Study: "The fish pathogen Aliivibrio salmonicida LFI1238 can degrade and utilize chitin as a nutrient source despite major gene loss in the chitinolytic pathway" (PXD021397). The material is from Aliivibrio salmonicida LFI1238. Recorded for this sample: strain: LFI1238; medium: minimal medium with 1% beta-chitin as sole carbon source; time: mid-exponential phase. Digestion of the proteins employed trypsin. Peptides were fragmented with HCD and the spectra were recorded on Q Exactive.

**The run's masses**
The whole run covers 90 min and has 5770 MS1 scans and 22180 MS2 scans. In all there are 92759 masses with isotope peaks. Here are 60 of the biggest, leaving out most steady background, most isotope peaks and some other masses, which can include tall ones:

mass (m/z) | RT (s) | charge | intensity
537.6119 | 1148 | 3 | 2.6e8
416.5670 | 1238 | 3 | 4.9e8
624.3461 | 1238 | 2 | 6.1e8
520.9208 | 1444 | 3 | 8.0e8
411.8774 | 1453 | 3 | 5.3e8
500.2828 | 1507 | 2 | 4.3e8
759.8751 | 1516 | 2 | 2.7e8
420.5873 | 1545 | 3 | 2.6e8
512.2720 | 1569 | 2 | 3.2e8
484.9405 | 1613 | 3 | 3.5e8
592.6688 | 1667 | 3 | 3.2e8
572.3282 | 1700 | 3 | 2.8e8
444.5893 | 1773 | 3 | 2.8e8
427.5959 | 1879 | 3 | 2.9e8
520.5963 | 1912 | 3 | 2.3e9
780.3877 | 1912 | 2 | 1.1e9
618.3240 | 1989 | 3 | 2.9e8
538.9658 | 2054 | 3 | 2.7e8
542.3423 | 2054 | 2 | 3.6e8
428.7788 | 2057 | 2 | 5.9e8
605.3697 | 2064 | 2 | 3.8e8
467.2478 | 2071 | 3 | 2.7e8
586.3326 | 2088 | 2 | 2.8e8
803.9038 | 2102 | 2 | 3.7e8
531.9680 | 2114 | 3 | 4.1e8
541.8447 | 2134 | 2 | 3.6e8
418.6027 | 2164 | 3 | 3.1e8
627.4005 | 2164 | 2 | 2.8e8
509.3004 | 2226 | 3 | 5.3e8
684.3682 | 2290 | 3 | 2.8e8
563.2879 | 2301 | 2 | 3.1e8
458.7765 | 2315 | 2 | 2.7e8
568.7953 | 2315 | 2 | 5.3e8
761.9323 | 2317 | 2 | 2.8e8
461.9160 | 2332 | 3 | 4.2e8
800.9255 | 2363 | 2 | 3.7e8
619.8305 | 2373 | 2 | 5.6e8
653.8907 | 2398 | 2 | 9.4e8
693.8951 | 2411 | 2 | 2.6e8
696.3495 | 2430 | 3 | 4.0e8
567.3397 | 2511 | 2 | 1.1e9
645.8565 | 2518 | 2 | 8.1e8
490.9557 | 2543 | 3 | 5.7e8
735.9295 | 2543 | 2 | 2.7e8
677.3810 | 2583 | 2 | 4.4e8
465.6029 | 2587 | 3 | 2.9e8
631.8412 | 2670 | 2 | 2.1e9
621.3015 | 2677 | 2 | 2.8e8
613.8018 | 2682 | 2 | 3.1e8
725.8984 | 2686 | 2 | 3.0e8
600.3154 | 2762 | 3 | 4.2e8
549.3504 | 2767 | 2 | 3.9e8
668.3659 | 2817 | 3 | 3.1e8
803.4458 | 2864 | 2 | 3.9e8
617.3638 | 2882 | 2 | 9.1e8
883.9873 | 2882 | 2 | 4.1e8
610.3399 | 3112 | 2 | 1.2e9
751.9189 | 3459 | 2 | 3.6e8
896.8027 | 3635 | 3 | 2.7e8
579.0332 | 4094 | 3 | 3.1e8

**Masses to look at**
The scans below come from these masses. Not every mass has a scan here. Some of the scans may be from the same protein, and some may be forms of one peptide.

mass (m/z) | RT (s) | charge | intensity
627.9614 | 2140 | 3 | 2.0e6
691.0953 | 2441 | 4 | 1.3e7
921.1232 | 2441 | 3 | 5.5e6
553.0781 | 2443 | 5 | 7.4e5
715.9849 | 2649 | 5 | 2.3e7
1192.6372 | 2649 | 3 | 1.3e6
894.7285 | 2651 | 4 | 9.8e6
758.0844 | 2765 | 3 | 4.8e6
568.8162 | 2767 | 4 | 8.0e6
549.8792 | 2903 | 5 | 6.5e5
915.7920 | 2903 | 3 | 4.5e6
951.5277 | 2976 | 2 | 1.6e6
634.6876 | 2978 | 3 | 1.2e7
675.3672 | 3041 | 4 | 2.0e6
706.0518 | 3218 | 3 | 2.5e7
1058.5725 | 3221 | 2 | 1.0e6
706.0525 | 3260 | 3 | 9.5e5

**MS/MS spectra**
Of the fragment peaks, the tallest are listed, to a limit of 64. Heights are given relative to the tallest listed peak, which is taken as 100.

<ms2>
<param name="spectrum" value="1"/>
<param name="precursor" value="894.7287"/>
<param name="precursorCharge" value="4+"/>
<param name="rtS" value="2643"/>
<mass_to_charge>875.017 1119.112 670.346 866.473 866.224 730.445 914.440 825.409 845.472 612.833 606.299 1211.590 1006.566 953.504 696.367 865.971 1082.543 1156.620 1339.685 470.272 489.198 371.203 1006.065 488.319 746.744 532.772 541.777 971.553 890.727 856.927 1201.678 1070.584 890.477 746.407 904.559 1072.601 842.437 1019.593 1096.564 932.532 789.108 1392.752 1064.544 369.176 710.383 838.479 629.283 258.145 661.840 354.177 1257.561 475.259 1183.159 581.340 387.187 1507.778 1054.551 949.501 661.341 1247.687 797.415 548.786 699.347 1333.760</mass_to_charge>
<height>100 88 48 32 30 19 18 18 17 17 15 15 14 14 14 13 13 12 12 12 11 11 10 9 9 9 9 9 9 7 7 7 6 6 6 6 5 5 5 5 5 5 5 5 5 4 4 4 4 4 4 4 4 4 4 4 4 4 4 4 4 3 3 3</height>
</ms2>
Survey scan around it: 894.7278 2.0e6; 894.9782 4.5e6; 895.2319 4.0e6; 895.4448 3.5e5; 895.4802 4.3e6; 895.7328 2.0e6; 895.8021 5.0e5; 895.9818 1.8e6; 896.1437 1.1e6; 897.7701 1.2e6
Peak assignments:
| m/z | ion |
|---|---|
| 258.15 | int EK |
| 354.18 | b3-NH3+ |
| 369.18 | int EEK-H2O |
| 371.20 | b3+ |
| 387.19 | int EEK |
| 470.27 | b4+ |
| 488.32 | y4+ |
| 489.20 | int PEFD |
| 532.77 | b9-H2O++ |
| 541.78 | b9++ |
| 606.30 | b10++ |
| 661.34 | b11-H2O++ |
| 661.84 | b11-H2O++ 13C |
| 670.35 | b11++ |
| 696.37 | b6+ |
| 730.45 | y6+ |
| 746.41 | y19+++ |
| 746.74 | y19+++ 13C |
| 789.11 | y20+++ |
| 797.42 | a7+ |
| 825.41 | b7+ |
| 845.47 | y7+ |
| 856.93 | b14++ |
| 865.97 | y29++++ |
| 866.22 | y29++++ 13C |
| 866.47 | y29++++ 13C2 |
| 875.02 | y15++ |
| 890.48 | p-NH3++++ |
| 890.73 | p-NH3++++ 13C |
| 914.44 | b15++ |
| 932.53 | y16++ |
| 953.50 | b8+ |
| 1006.07 | y17++ |
| 1006.57 | y17++ 13C |
| 1054.55 | a9+ |
| 1064.54 | b9-H2O+ |
| 1070.58 | y18++ |
| 1082.54 | b9+ |
| 1119.11 | y19++ |
| 1156.62 | y10+ |
| 1183.16 | y20++ |
| 1211.59 | b10+ |
| 1247.69 | y21++ |
| 1339.69 | b11+ |
Candidate peptides:
- DVRVPEEKEEKPEFDPILLRPVDDLELTVR (0.99)

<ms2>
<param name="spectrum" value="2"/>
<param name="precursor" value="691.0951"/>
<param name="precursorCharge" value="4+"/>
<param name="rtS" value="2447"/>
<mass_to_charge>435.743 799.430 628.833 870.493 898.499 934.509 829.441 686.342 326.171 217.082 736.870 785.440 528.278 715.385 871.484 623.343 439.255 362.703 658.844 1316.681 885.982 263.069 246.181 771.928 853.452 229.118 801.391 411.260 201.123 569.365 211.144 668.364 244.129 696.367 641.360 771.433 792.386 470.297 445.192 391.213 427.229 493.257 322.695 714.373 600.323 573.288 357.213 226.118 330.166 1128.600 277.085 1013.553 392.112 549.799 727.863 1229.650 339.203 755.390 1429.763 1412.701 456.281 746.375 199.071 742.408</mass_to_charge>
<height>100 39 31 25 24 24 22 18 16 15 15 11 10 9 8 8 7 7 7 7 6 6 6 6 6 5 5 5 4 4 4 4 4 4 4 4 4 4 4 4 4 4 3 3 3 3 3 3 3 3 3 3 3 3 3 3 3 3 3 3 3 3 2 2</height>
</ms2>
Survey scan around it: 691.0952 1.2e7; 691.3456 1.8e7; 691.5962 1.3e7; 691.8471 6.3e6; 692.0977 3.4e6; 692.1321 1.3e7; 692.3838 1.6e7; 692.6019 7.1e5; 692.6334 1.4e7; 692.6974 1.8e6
Peak assignments:
| m/z | ion |
|---|---|
| 199.07 | b2-H2O+ |
| 201.12 | int DL-CO |
| 217.08 | b2+ |
| 229.12 | int DL |
| 244.13 | int DK |
| 263.07 | int DM(+15.99) |
| 277.09 | int M(+15.99)E |
| 322.70 | y5++ |
| 326.17 | int LDP |
| 330.17 | b3+ |
| 357.21 | int LDK |
| 392.11 | int DM(+15.99)E |
| 427.23 | y7-NH3++ |
| 435.74 | y7++ |
| 445.19 | b4+ |
| 456.28 | int DKLV |
| 470.30 | int LDKL |
| 493.26 | y8++ |
| 549.80 | y9++ |
| 573.29 | b5+ |
| 600.32 | y10++ |
| 628.83 | y11++ |
| 668.36 | b6-H2O+ |
| 686.34 | y12++ |
| 696.37 | int PEEAIR |
| 727.86 | y13-H2O++ |
| 736.87 | y13++ |
| 785.44 | b7+ |
| 792.39 | y14-H2O++ |
| 801.39 | y14++ |
| 853.45 | y7-NH3+ |
| 1013.55 | b9+ |
Candidate peptides:
- TDLDKLVIDM(+15.99)ETN(+0.98)GTLDPEEAIRR (0.99)

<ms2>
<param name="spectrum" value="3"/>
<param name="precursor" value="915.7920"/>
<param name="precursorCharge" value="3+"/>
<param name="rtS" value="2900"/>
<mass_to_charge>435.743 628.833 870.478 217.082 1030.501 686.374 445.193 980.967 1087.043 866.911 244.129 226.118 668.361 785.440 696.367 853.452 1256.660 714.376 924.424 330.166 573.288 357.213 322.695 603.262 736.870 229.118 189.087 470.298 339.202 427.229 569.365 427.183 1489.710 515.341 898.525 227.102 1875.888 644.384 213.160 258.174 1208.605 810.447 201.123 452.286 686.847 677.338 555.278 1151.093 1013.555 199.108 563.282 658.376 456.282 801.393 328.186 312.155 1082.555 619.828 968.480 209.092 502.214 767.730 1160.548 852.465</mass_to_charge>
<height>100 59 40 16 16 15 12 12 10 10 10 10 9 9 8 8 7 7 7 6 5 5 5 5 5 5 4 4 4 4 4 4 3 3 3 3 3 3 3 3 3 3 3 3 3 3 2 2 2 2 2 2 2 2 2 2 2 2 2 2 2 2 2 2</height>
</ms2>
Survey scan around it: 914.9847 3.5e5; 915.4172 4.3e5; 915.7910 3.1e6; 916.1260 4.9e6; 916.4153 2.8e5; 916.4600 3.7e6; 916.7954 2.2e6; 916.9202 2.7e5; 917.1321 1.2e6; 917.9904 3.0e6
Relative to scan 2, the neutral mass is about 16.00 Da lighter. Shared peaks include scan 2's b5+, b7+, b9+, y5++, y7++, y11++, y13++ and y14++.
Peak assignments:
| m/z | ion |
|---|---|
| 189.09 | a2+ |
| 199.11 | int PE-CO |
| 201.12 | int DL-CO |
| 209.09 | int PE-H2O |
| 213.16 | int LV |
| 217.08 | b2+ |
| 227.10 | int PE |
| 229.12 | int DL |
| 244.13 | int DK |
| 258.17 | y4++ |
| 312.16 | b3-H2O+ |
| 322.70 | y5++ |
| 328.19 | int VID |
| 330.17 | b3+ |
| 357.21 | int LDK |
| 427.18 | b4-H2O+ |
| 427.23 | y7-NH3++ |
| 435.74 | y7++ |
| 445.19 | b4+ |
| 456.28 | int DKLV |
| 470.30 | int LDKL |
| 515.34 | y4+ |
| 555.28 | b5-H2O+ |
| 573.29 | b5+ |
| 619.83 | y11-H2O++ |
| 628.83 | y11++ |
| 644.38 | y5+ |
| 658.38 | a6+ |
| 668.36 | b6-H2O+ |
| 677.34 | y12-H2O++ |
| 686.37 | b6+ |
| 696.37 | int PEEAIR |
| 736.87 | y13++ |
| 785.44 | b7+ |
| 801.39 | y14++ |
| 852.47 | y7-H2O+ |
| 853.45 | y7-NH3+ |
| 866.91 | y15++ |
| 870.48 | y7+ |
| 898.53 | b8+ |
| 924.42 | y16++ |
| 968.48 | y8-NH3+ |
| 980.97 | y17++ |
| 1013.56 | b9+ |
| 1030.50 | y18++ |
| 1087.04 | y19++ |
| 1151.09 | y20++ |
| 1208.61 | y21++ |
| 1256.66 | y11+ |
| 1489.71 | b13+ |
| 1875.89 | b17+ |
Candidate peptides:
- TDLDKLVIDMETN(+0.98)GTLDPEEAIRR (0.99)

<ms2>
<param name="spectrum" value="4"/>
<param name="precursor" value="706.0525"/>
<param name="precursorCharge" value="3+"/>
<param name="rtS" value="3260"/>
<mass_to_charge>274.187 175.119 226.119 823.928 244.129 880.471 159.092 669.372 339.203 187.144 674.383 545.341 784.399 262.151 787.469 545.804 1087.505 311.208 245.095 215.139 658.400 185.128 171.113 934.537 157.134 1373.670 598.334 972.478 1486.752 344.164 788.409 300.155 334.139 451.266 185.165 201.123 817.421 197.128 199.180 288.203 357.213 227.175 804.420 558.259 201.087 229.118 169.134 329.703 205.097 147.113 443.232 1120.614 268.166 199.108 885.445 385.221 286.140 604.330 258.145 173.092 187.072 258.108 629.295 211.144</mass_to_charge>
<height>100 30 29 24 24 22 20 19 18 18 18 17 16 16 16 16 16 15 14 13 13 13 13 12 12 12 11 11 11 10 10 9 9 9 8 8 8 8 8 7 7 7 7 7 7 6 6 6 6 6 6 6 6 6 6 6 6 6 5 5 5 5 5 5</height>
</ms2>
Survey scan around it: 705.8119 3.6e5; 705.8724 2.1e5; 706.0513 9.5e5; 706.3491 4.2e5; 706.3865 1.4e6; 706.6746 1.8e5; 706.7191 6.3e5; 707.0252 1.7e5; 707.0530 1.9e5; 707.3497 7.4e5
Peak assignments:
| m/z | ion |
|---|---|
| 175.12 | y1+ |
| 226.12 | b3-H2O+ |
| 244.13 | b3+ |
| 274.19 | y2+ |
| 300.16 | int LDA |
| 329.70 | y5++ |
| 334.14 | int DAF |
| 339.20 | b4-H2O+ |
| 357.21 | b4+ |
| 385.22 | int DLR |
| 545.80 | y9++ |
| 658.40 | y5+ |
| 788.41 | y13++ |
| 823.93 | y14++ |
| 880.47 | y15++ |
Candidate peptides:
- AATILAEQLDAFVDLRDVR (0.90)

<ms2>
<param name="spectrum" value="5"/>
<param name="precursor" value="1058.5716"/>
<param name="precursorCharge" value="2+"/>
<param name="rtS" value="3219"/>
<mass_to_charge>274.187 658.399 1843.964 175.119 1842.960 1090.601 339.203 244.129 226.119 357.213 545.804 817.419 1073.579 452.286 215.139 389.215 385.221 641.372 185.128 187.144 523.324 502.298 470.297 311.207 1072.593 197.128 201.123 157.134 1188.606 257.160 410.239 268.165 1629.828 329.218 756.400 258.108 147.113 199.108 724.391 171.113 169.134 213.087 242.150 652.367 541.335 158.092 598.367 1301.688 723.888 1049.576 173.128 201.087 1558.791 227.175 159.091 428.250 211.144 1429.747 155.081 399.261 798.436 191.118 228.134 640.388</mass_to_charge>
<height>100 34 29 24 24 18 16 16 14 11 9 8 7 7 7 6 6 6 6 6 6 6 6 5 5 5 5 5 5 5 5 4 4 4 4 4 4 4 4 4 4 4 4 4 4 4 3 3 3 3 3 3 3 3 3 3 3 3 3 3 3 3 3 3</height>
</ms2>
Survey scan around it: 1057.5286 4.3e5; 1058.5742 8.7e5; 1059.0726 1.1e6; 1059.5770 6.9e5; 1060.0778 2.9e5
The same neutral mass as scan 4, in a different charge state. Recurring here: scan 4's b3+, b4+, y1+, y2+, y5+ and y9++.
Peak assignments:
| m/z | ion |
|---|---|
| 157.13 | int LA-CO |
| 158.09 | y1-NH3+ |
| 175.12 | y1+ |
| 185.13 | int LA |
| 187.14 | int TI-CO |
| 197.13 | int TI-H2O |
| 201.09 | int AE |
| 215.14 | int TI |
| 226.12 | b3-H2O+ |
| 227.18 | int IL |
| 242.15 | int QL |
| 244.13 | b3+ |
| 257.16 | y2-NH3+ |
| 258.11 | int EQ |
| 274.19 | y2+ |
| 329.22 | a4+ |
| 339.20 | b4-H2O+ |
| 357.21 | b4+ |
| 385.22 | int DLR |
| 389.22 | y3+ |
| 399.26 | int ATIL |
| 452.29 | b5-H2O+ |
| 470.30 | b5+ |
| 523.32 | b6-H2O+ |
| 541.34 | b6+ |
| 545.80 | y9++ |
| 640.39 | y5-H2O+ |
| 641.37 | y5-NH3+ |
| 652.37 | b7-H2O+ |
| 658.40 | y5+ |
| 723.89 | y12++ |
| 724.39 | y12++ 13C |
| 756.40 | y6-NH3+ |
| 798.44 | b8+ |
| 1049.58 | p-H2O++ |
| 1072.59 | y9-H2O+ |
| 1073.58 | y9-NH3+ |
| 1090.60 | y9+ |
| 1188.61 | y10-NH3+ |
| 1301.69 | y11-NH3+ |
| 1429.75 | y12-NH3+ |
| 1558.79 | y13-NH3+ |
| 1629.83 | y14-NH3+ |
| 1842.96 | b17+ |
| 1843.96 | b17+ 13C |
Candidate peptides:
- AATILAEQLDAFVDLRDVR (0.98)

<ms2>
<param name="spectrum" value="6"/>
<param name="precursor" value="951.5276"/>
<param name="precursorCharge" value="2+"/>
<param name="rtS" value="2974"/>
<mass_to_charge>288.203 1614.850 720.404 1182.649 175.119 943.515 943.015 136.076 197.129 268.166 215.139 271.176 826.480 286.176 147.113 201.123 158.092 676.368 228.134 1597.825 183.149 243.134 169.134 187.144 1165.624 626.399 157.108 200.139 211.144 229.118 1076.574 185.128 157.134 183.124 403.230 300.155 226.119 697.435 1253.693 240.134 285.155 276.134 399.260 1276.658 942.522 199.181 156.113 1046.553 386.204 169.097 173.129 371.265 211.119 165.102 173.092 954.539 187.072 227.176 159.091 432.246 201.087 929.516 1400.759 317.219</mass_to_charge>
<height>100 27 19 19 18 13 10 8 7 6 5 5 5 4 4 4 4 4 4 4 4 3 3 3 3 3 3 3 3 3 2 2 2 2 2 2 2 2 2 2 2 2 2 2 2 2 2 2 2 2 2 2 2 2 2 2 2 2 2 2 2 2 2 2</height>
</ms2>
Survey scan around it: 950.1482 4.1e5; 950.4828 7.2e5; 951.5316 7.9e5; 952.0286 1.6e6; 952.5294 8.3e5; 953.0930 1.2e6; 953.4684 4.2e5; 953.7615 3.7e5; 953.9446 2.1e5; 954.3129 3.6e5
Peak assignments:
| m/z | ion |
|---|---|
| 157.11 | y1-H2O+ |
| 157.13 | int LA-CO |
| 158.09 | y1-NH3+ |
| 173.09 | int AT |
| 175.12 | y1+ |
| 185.13 | int LA |
| 187.07 | int DA |
| 187.14 | int TI-CO |
| 197.13 | int TI-H2O |
| 199.18 | int IL-CO |
| 201.09 | int AE |
| 201.12 | int LD-CO |
| 211.12 | b2-NH3+ |
| 215.14 | int TI |
| 227.18 | int IL |
| 229.12 | int LD |
| 268.17 | int ATI-H2O |
| 271.18 | y2-NH3+ |
| 286.18 | int ATI |
| 288.20 | y2+ |
| 300.16 | int LDA |
| 386.20 | y3-NH3+ |
| 399.26 | int ATIL |
| 403.23 | y3+ |
| 626.40 | b6+ |
| 697.44 | b7+ |
| 720.40 | y6+ |
| 826.48 | b8+ |
| 942.52 | p-H2O++ |
| 943.02 | p-NH3++ |
| 943.52 | p-NH3++ 13C |
| 954.54 | b9+ |
| 1076.57 | y9+ |
| 1165.62 | b11-NH3+ |
| 1182.65 | b11+ |
| 1253.69 | b12+ |
| 1276.66 | y11+ |
| 1400.76 | b13+ |
| 1597.83 | b15-NH3+ |
| 1614.85 | b15+ |
Candidate peptides:
- RAATILAEQLDAFVDLR (0.99)

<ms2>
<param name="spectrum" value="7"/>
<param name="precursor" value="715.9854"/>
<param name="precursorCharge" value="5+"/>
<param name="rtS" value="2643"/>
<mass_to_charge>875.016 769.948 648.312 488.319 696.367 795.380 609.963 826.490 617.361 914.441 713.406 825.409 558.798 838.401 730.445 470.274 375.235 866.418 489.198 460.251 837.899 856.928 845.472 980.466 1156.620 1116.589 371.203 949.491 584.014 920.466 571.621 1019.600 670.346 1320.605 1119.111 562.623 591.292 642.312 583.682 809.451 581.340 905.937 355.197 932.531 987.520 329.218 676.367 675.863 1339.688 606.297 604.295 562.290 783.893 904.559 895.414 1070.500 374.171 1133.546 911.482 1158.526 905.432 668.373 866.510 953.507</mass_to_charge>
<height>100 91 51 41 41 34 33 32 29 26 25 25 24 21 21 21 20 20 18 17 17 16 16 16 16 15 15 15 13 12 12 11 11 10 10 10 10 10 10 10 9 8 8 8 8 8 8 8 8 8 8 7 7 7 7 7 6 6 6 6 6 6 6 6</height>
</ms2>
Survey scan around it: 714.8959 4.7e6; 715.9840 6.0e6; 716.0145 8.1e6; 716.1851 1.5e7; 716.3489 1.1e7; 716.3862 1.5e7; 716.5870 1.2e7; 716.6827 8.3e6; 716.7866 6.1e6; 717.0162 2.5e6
The same neutral mass as scan 1, at another charge and at about the same time. The peaks in common include scan 1's b15++, y4+, y6+, y7+, y10+, y15++, y16++ and y19++.
Peak assignments:
| m/z | ion |
|---|---|
| 355.20 | int EKP |
| 371.20 | b3+ |
| 374.17 | int PEF |
| 375.24 | y3+ |
| 470.27 | b4+ |
| 488.32 | y4+ |
| 489.20 | int PEFD |
| 571.62 | b14+++ |
| 583.68 | y15+++ |
| 584.01 | y15+++ 13C |
| 606.30 | b10++ |
| 609.96 | b15+++ |
| 617.36 | y5+ |
| 642.31 | b16+++ |
| 668.37 | a6+ |
| 670.35 | b11++ |
| 696.37 | b6+ |
| 713.41 | y12++ |
| 730.45 | y6+ |
| 769.95 | y13++ |
| 825.41 | b7+ |
| 826.49 | y14++ |
| 845.47 | y7+ |
| 856.93 | b14++ |
| 866.51 | y15-NH3++ |
| 875.02 | y15++ |
| 905.43 | b15-H2O++ |
| 905.94 | b15-H2O++ 13C |
| 914.44 | b15++ |
| 932.53 | y16++ |
| 949.49 | b24+++ |
| 953.51 | b8+ |
| 1119.11 | y19++ |
| 1156.62 | y10+ |
| 1339.69 | b11+ |
Candidate peptides:
- DVRVPEEKEEKPEFDPILLRPVDDLELTVR (0.99)
Likely also present: SVGIDPEKYSGFAFGMGVER (3+), giving y4+ 460.25, y5+ 591.29, y6+ 648.31, y7+ 795.38, y8+ 866.42, b11+ 1133.55, y12+ 1320.61

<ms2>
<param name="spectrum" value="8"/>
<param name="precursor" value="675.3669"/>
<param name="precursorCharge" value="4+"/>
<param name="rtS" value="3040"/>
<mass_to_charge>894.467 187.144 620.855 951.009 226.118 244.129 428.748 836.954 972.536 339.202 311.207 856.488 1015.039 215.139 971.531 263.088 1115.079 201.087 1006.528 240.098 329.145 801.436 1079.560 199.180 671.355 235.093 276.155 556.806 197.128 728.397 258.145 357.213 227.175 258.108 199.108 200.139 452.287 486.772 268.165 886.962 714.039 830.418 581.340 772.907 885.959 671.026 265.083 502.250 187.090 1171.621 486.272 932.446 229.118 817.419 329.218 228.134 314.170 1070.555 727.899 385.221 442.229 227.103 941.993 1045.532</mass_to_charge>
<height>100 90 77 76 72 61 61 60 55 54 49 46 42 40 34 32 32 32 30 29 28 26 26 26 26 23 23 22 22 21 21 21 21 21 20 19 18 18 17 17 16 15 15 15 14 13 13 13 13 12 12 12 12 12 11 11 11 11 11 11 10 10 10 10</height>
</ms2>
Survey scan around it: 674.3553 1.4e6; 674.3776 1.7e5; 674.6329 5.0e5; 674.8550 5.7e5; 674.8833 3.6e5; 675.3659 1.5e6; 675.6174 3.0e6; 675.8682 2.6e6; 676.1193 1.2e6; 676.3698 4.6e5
Against scan 4, this peptide measures about 582.30 Da heavier. Recurring here: scan 4's b3+ and b4+. Moved by the same mass, divided by the ion's charge: scan 4's y2+ to 856.49 (y7+ here), y5++ to 620.86 (y10++ here), y9++ to 836.95 (y14++ here), y13++ to 1079.56 (y18++ here), y14++ to 1115.08 (y19++ here).
Peak assignments:
| m/z | ion |
|---|---|
| 187.14 | int TI-CO |
| 197.13 | int VP |
| 199.11 | int PE-CO |
| 199.18 | int IL-CO |
| 201.09 | int AE |
| 215.14 | int TI |
| 226.12 | b3-H2O+ |
| 227.10 | int PE |
| 227.18 | int IL |
| 229.12 | int LD |
| 240.10 | int EQ-H2O |
| 244.13 | b3+ |
| 258.11 | int EQ |
| 258.15 | y2-H2O+ |
| 276.16 | y2+ |
| 314.17 | int LAE |
| 329.15 | int AEQ |
| 329.22 | a4+ |
| 339.20 | b4-H2O+ |
| 357.21 | b4+ |
| 385.22 | int DLR |
| 428.75 | y7++ |
| 442.23 | int LAEQ |
| 452.29 | b5-H2O+ |
| 502.25 | y4+ |
| 620.86 | y10++ |
| 727.90 | y12++ |
| 801.44 | y13++ |
| 836.95 | y14++ |
| 856.49 | y7+ |
| 885.96 | y15-NH3++ |
| 894.47 | y15++ |
| 951.01 | y16++ |
| 1006.53 | y17-NH3++ |
| 1015.04 | y17++ |
| 1070.56 | y18-H2O++ |
| 1079.56 | y18++ |
| 1115.08 | y19++ |
| 1171.62 | y20++ |
Candidate peptides:
- AATILAEQLDAFVDLRDVRVPEEK (0.99)

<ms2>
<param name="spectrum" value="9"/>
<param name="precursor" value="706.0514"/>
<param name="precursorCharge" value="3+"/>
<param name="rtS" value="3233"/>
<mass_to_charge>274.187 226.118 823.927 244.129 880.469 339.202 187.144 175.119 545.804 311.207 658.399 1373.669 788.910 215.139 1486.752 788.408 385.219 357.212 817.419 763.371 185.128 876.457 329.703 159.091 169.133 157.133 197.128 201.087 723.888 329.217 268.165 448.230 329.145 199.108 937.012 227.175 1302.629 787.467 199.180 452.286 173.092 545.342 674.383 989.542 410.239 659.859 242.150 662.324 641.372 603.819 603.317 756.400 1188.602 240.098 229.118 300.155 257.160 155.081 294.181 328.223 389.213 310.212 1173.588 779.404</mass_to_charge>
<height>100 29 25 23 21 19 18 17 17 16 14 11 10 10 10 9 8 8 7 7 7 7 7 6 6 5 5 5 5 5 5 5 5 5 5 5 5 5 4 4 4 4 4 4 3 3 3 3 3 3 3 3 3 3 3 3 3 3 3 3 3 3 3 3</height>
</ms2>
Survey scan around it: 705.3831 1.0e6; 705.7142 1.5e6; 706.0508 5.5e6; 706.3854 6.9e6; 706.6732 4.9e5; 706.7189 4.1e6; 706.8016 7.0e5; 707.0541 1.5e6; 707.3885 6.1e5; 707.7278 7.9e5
The same precursor as scan 4 and at about the same time. Shared peaks include that scan's y1+, y2+, y5+, y5++, y9++, y13++, y14++ and y15++.
Peak assignments:
| m/z | ion |
|---|---|
| 155.08 | int AT-H2O |
| 157.13 | int LA-CO |
| 173.09 | int AT |
| 175.12 | y1+ |
| 185.13 | int LA |
| 187.14 | int TI-CO |
| 197.13 | int TI-H2O |
| 199.18 | int IL-CO |
| 201.09 | int AE |
| 215.14 | int TI |
| 226.12 | b3-H2O+ |
| 227.18 | int IL |
| 229.12 | int LD |
| 242.15 | int QL |
| 244.13 | b3+ |
| 257.16 | y2-NH3+ |
| 274.19 | y2+ |
| 300.16 | int LDA |
| 310.21 | int TIL-H2O |
| 328.22 | int TIL |
| 329.15 | int AEQ |
| 329.22 | a4+ |
| 329.70 | y5++ |
| 339.20 | b4-H2O+ |
| 357.21 | b4+ |
| 385.22 | int DLR |
| 389.21 | y3+ |
| 452.29 | b5-H2O+ |
| 545.80 | y9++ |
| 603.32 | y10++ |
| 603.82 | y10++ 13C |
| 641.37 | y5-NH3+ |
| 658.40 | y5+ |
| 659.86 | y11++ |
| 723.89 | y12++ |
| 756.40 | y6-NH3+ |
| 779.40 | y13-H2O++ |
| 788.41 | y13++ |
| 788.91 | y13++ 13C |
| 823.93 | y14++ |
| 880.47 | y15++ |
| 937.01 | y16++ |
| 1188.60 | y10-NH3+ |
Candidate peptides:
- AATILAEQLDAFVDLRDVR (0.99)

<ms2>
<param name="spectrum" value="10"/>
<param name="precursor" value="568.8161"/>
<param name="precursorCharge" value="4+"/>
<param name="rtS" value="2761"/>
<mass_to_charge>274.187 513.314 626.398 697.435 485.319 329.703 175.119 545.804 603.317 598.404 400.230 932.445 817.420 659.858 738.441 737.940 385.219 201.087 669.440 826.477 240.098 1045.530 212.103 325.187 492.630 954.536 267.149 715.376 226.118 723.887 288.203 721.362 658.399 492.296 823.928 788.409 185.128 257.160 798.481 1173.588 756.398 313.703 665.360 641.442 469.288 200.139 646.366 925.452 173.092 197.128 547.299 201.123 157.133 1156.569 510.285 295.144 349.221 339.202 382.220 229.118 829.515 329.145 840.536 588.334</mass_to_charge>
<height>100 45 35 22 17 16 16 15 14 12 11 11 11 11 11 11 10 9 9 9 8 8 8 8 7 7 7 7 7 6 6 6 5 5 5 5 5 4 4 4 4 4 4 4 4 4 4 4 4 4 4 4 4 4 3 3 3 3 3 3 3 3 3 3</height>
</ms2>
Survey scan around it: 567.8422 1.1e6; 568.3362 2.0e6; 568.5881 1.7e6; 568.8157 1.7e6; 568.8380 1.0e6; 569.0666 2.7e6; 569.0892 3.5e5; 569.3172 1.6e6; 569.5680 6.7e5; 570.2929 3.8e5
Against scan 4, the neutral mass is about 156.10 Da heavier. Recurring here: that scan's y1+, y2+, y5+, y5++, y9++, y13++ and y14++. Moved by the same mass: scan 4's b3+ to 400.23 (b4+ here), b4+ to 513.31 (b5+ here).
Peak assignments:
| m/z | ion |
|---|---|
| 157.13 | int LA-CO |
| 173.09 | int AT |
| 175.12 | y1+ |
| 185.13 | int LA |
| 201.09 | int AE |
| 201.12 | int LD-CO |
| 229.12 | int LD |
| 257.16 | b5++ |
| 274.19 | y2+ |
| 313.70 | b6++ |
| 329.15 | int AEQ |
| 329.70 | y5++ |
| 349.22 | b7++ |
| 382.22 | b4-H2O+ |
| 385.22 | int DLR |
| 400.23 | b4+ |
| 485.32 | a5+ |
| 510.29 | y8++ |
| 513.31 | b5+ |
| 545.80 | y9++ |
| 598.40 | a6+ |
| 603.32 | y10++ |
| 626.40 | b6+ |
| 658.40 | y5+ |
| 659.86 | y11++ |
| 669.44 | a7+ |
| 697.44 | b7+ |
| 715.38 | y12-NH3++ |
| 723.89 | y12++ |
| 756.40 | y6-NH3+ |
| 788.41 | y13++ |
| 798.48 | a8+ |
| 823.93 | y14++ |
| 826.48 | b8+ |
| 954.54 | b9+ |
Candidate peptides:
- RAATILAEQLDAFVDLRDVR (0.99)

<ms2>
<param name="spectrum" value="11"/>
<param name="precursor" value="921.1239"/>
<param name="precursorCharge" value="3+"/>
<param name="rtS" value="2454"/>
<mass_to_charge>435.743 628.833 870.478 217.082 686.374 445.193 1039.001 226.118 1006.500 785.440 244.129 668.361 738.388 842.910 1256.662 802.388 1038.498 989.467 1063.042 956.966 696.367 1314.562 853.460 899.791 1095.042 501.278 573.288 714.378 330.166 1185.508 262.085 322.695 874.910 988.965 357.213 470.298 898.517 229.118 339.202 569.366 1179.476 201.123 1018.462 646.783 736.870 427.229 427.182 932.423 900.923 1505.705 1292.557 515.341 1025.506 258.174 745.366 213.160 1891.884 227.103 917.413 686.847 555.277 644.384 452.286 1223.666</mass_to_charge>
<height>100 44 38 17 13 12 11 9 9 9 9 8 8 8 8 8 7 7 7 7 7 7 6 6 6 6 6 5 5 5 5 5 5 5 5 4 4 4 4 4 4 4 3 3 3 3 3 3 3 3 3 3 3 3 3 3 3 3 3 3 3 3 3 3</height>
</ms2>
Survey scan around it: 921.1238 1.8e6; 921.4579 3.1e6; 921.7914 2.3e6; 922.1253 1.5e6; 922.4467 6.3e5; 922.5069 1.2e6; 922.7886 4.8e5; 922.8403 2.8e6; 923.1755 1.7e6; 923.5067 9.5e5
Same neutral mass as scan 2, at another charge and at about the same time. The peaks in common include scan 2's b3+, b4+, b5+, b7+, y5++, y7++, y11++ and y13++.
Peak assignments:
| m/z | ion |
|---|---|
| 201.12 | int DL-CO |
| 213.16 | int LV |
| 217.08 | b2+ |
| 227.10 | int PE |
| 229.12 | int DL |
| 244.13 | int DK |
| 258.17 | y4++ |
| 322.70 | y5++ |
| 330.17 | b3+ |
| 357.21 | int LDK |
| 427.18 | b4-H2O+ |
| 427.23 | y7-NH3++ |
| 435.74 | y7++ |
| 445.19 | b4+ |
| 470.30 | int LDKL |
| 515.34 | y4+ |
| 555.28 | b5-H2O+ |
| 573.29 | b5+ |
| 628.83 | y11++ |
| 644.38 | y5+ |
| 668.36 | b6-H2O+ |
| 686.37 | b6+ |
| 696.37 | int PEEAIR |
| 736.87 | y13++ |
| 785.44 | b7+ |
| 842.91 | y15-CH4SO++ |
| 853.46 | y7-NH3+ |
| 870.48 | y7+ |
| 874.91 | y15++ |
| 898.52 | b8+ |
| 899.79 | p-CH4SO+++ |
| 932.42 | y16++ |
| 956.97 | y17-CH4SO++ |
| 988.97 | y17++ |
| 989.47 | y17++ 13C |
| 1006.50 | y18-CH4SO++ |
| 1038.50 | y18++ |
| 1039.00 | y18++ 13C |
| 1063.04 | y19-CH4SO++ |
| 1095.04 | y19++ |
| 1256.66 | y11+ |
| 1505.71 | b13+ |
| 1891.88 | b17+ |
Candidate peptides:
- TDLDKLVIDM(+15.99)ETN(+0.98)GTLDPEEAIRR (0.99)

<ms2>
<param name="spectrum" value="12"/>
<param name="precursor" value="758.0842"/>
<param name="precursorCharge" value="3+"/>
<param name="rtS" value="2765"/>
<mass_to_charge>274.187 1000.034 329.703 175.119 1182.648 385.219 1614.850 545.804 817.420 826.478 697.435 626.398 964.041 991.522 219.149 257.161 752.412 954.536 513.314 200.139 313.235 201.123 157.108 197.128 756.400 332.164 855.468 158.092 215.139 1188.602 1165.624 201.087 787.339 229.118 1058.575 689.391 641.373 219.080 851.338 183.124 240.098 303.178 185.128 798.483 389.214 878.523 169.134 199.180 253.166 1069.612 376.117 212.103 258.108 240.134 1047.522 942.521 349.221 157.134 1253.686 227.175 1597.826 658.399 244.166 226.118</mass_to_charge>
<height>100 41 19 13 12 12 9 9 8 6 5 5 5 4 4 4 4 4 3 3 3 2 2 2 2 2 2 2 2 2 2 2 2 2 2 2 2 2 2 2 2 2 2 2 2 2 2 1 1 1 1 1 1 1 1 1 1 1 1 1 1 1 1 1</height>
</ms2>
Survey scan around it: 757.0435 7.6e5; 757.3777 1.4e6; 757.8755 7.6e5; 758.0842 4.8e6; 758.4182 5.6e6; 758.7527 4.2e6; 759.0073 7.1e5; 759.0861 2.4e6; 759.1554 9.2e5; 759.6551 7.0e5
Same neutral mass as scan 10, in a different charge state and at about the same time. Recurring here: scan 10's b7++, b8+, b9+, y1+, y2+, y5+, y5++ and y9++.
Peak assignments:
| m/z | ion |
|---|---|
| 157.11 | y1-H2O+ |
| 157.13 | int LA-CO |
| 158.09 | y1-NH3+ |
| 175.12 | y1+ |
| 185.13 | int LA |
| 197.13 | int TI-H2O |
| 199.18 | int IL-CO |
| 201.09 | int AE |
| 201.12 | int LD-CO |
| 215.14 | int TI |
| 227.18 | int IL |
| 229.12 | int LD |
| 240.10 | int EQ-H2O |
| 257.16 | b5++ |
| 258.11 | int EQ |
| 274.19 | y2+ |
| 329.70 | y5++ |
| 349.22 | b7++ |
| 385.22 | int DLR |
| 389.21 | y3+ |
| 513.31 | b5+ |
| 545.80 | y9++ |
| 626.40 | b6+ |
| 641.37 | y5-NH3+ |
| 658.40 | y5+ |
| 697.44 | b7+ |
| 752.41 | p-NH3+++ |
| 756.40 | y6-NH3+ |
| 798.48 | a8+ |
| 826.48 | b8+ |
| 855.47 | y7-NH3+ |
| 942.52 | b17++ |
| 954.54 | b9+ |
| 991.52 | b18-NH3++ |
| 1000.03 | b18++ |
| 1058.58 | y19++ |
| 1165.62 | b11-NH3+ |
| 1182.65 | b11+ |
| 1188.60 | y10-NH3+ |
| 1253.69 | b12+ |
| 1597.83 | b15-NH3+ |
| 1614.85 | b15+ |
Candidate peptides:
- RAATILAEQLDAFVDLRDVR (0.99)

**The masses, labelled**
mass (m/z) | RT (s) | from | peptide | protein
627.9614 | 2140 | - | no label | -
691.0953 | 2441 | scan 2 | TDLDKLVIDM(+15.99)ETN(+0.98)GTLDPEEAIRR | rpoA
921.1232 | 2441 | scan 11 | TDLDKLVIDM(+15.99)ETN(+0.98)GTLDPEEAIRR | rpoA
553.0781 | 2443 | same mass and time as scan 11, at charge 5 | TDLDKLVIDM(+15.99)ETN(+0.98)GTLDPEEAIRR | rpoA
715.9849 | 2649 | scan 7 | DVRVPEEKEEKPEFDPILLRPVDDLELTVR | rpoA
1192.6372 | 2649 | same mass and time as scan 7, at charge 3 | DVRVPEEKEEKPEFDPILLRPVDDLELTVR | rpoA
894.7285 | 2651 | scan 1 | DVRVPEEKEEKPEFDPILLRPVDDLELTVR | rpoA
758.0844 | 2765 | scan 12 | RAATILAEQLDAFVDLRDVR | rpoA
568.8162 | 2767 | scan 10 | RAATILAEQLDAFVDLRDVR | rpoA
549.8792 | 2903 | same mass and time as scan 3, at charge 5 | TDLDKLVIDMETN(+0.98)GTLDPEEAIRR | rpoA
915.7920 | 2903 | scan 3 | TDLDKLVIDMETN(+0.98)GTLDPEEAIRR | rpoA
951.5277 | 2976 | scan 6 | RAATILAEQLDAFVDLR | rpoA
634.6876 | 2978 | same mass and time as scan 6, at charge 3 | RAATILAEQLDAFVDLR | rpoA
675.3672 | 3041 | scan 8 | AATILAEQLDAFVDLRDVRVPEEK | rpoA
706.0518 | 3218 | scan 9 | AATILAEQLDAFVDLRDVR | rpoA
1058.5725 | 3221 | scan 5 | AATILAEQLDAFVDLRDVR | rpoA
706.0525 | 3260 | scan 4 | AATILAEQLDAFVDLRDVR | rpoA

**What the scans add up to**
- Scans 1, 2, 3, 4, 5, 6, 7, 8, 9, 10, 11 and 12: 6 peptides of DNA-directed RNA polymerase subunit alpha (rpoA, B6EPU9). These scans cover residues 196-265 of its 329 residues.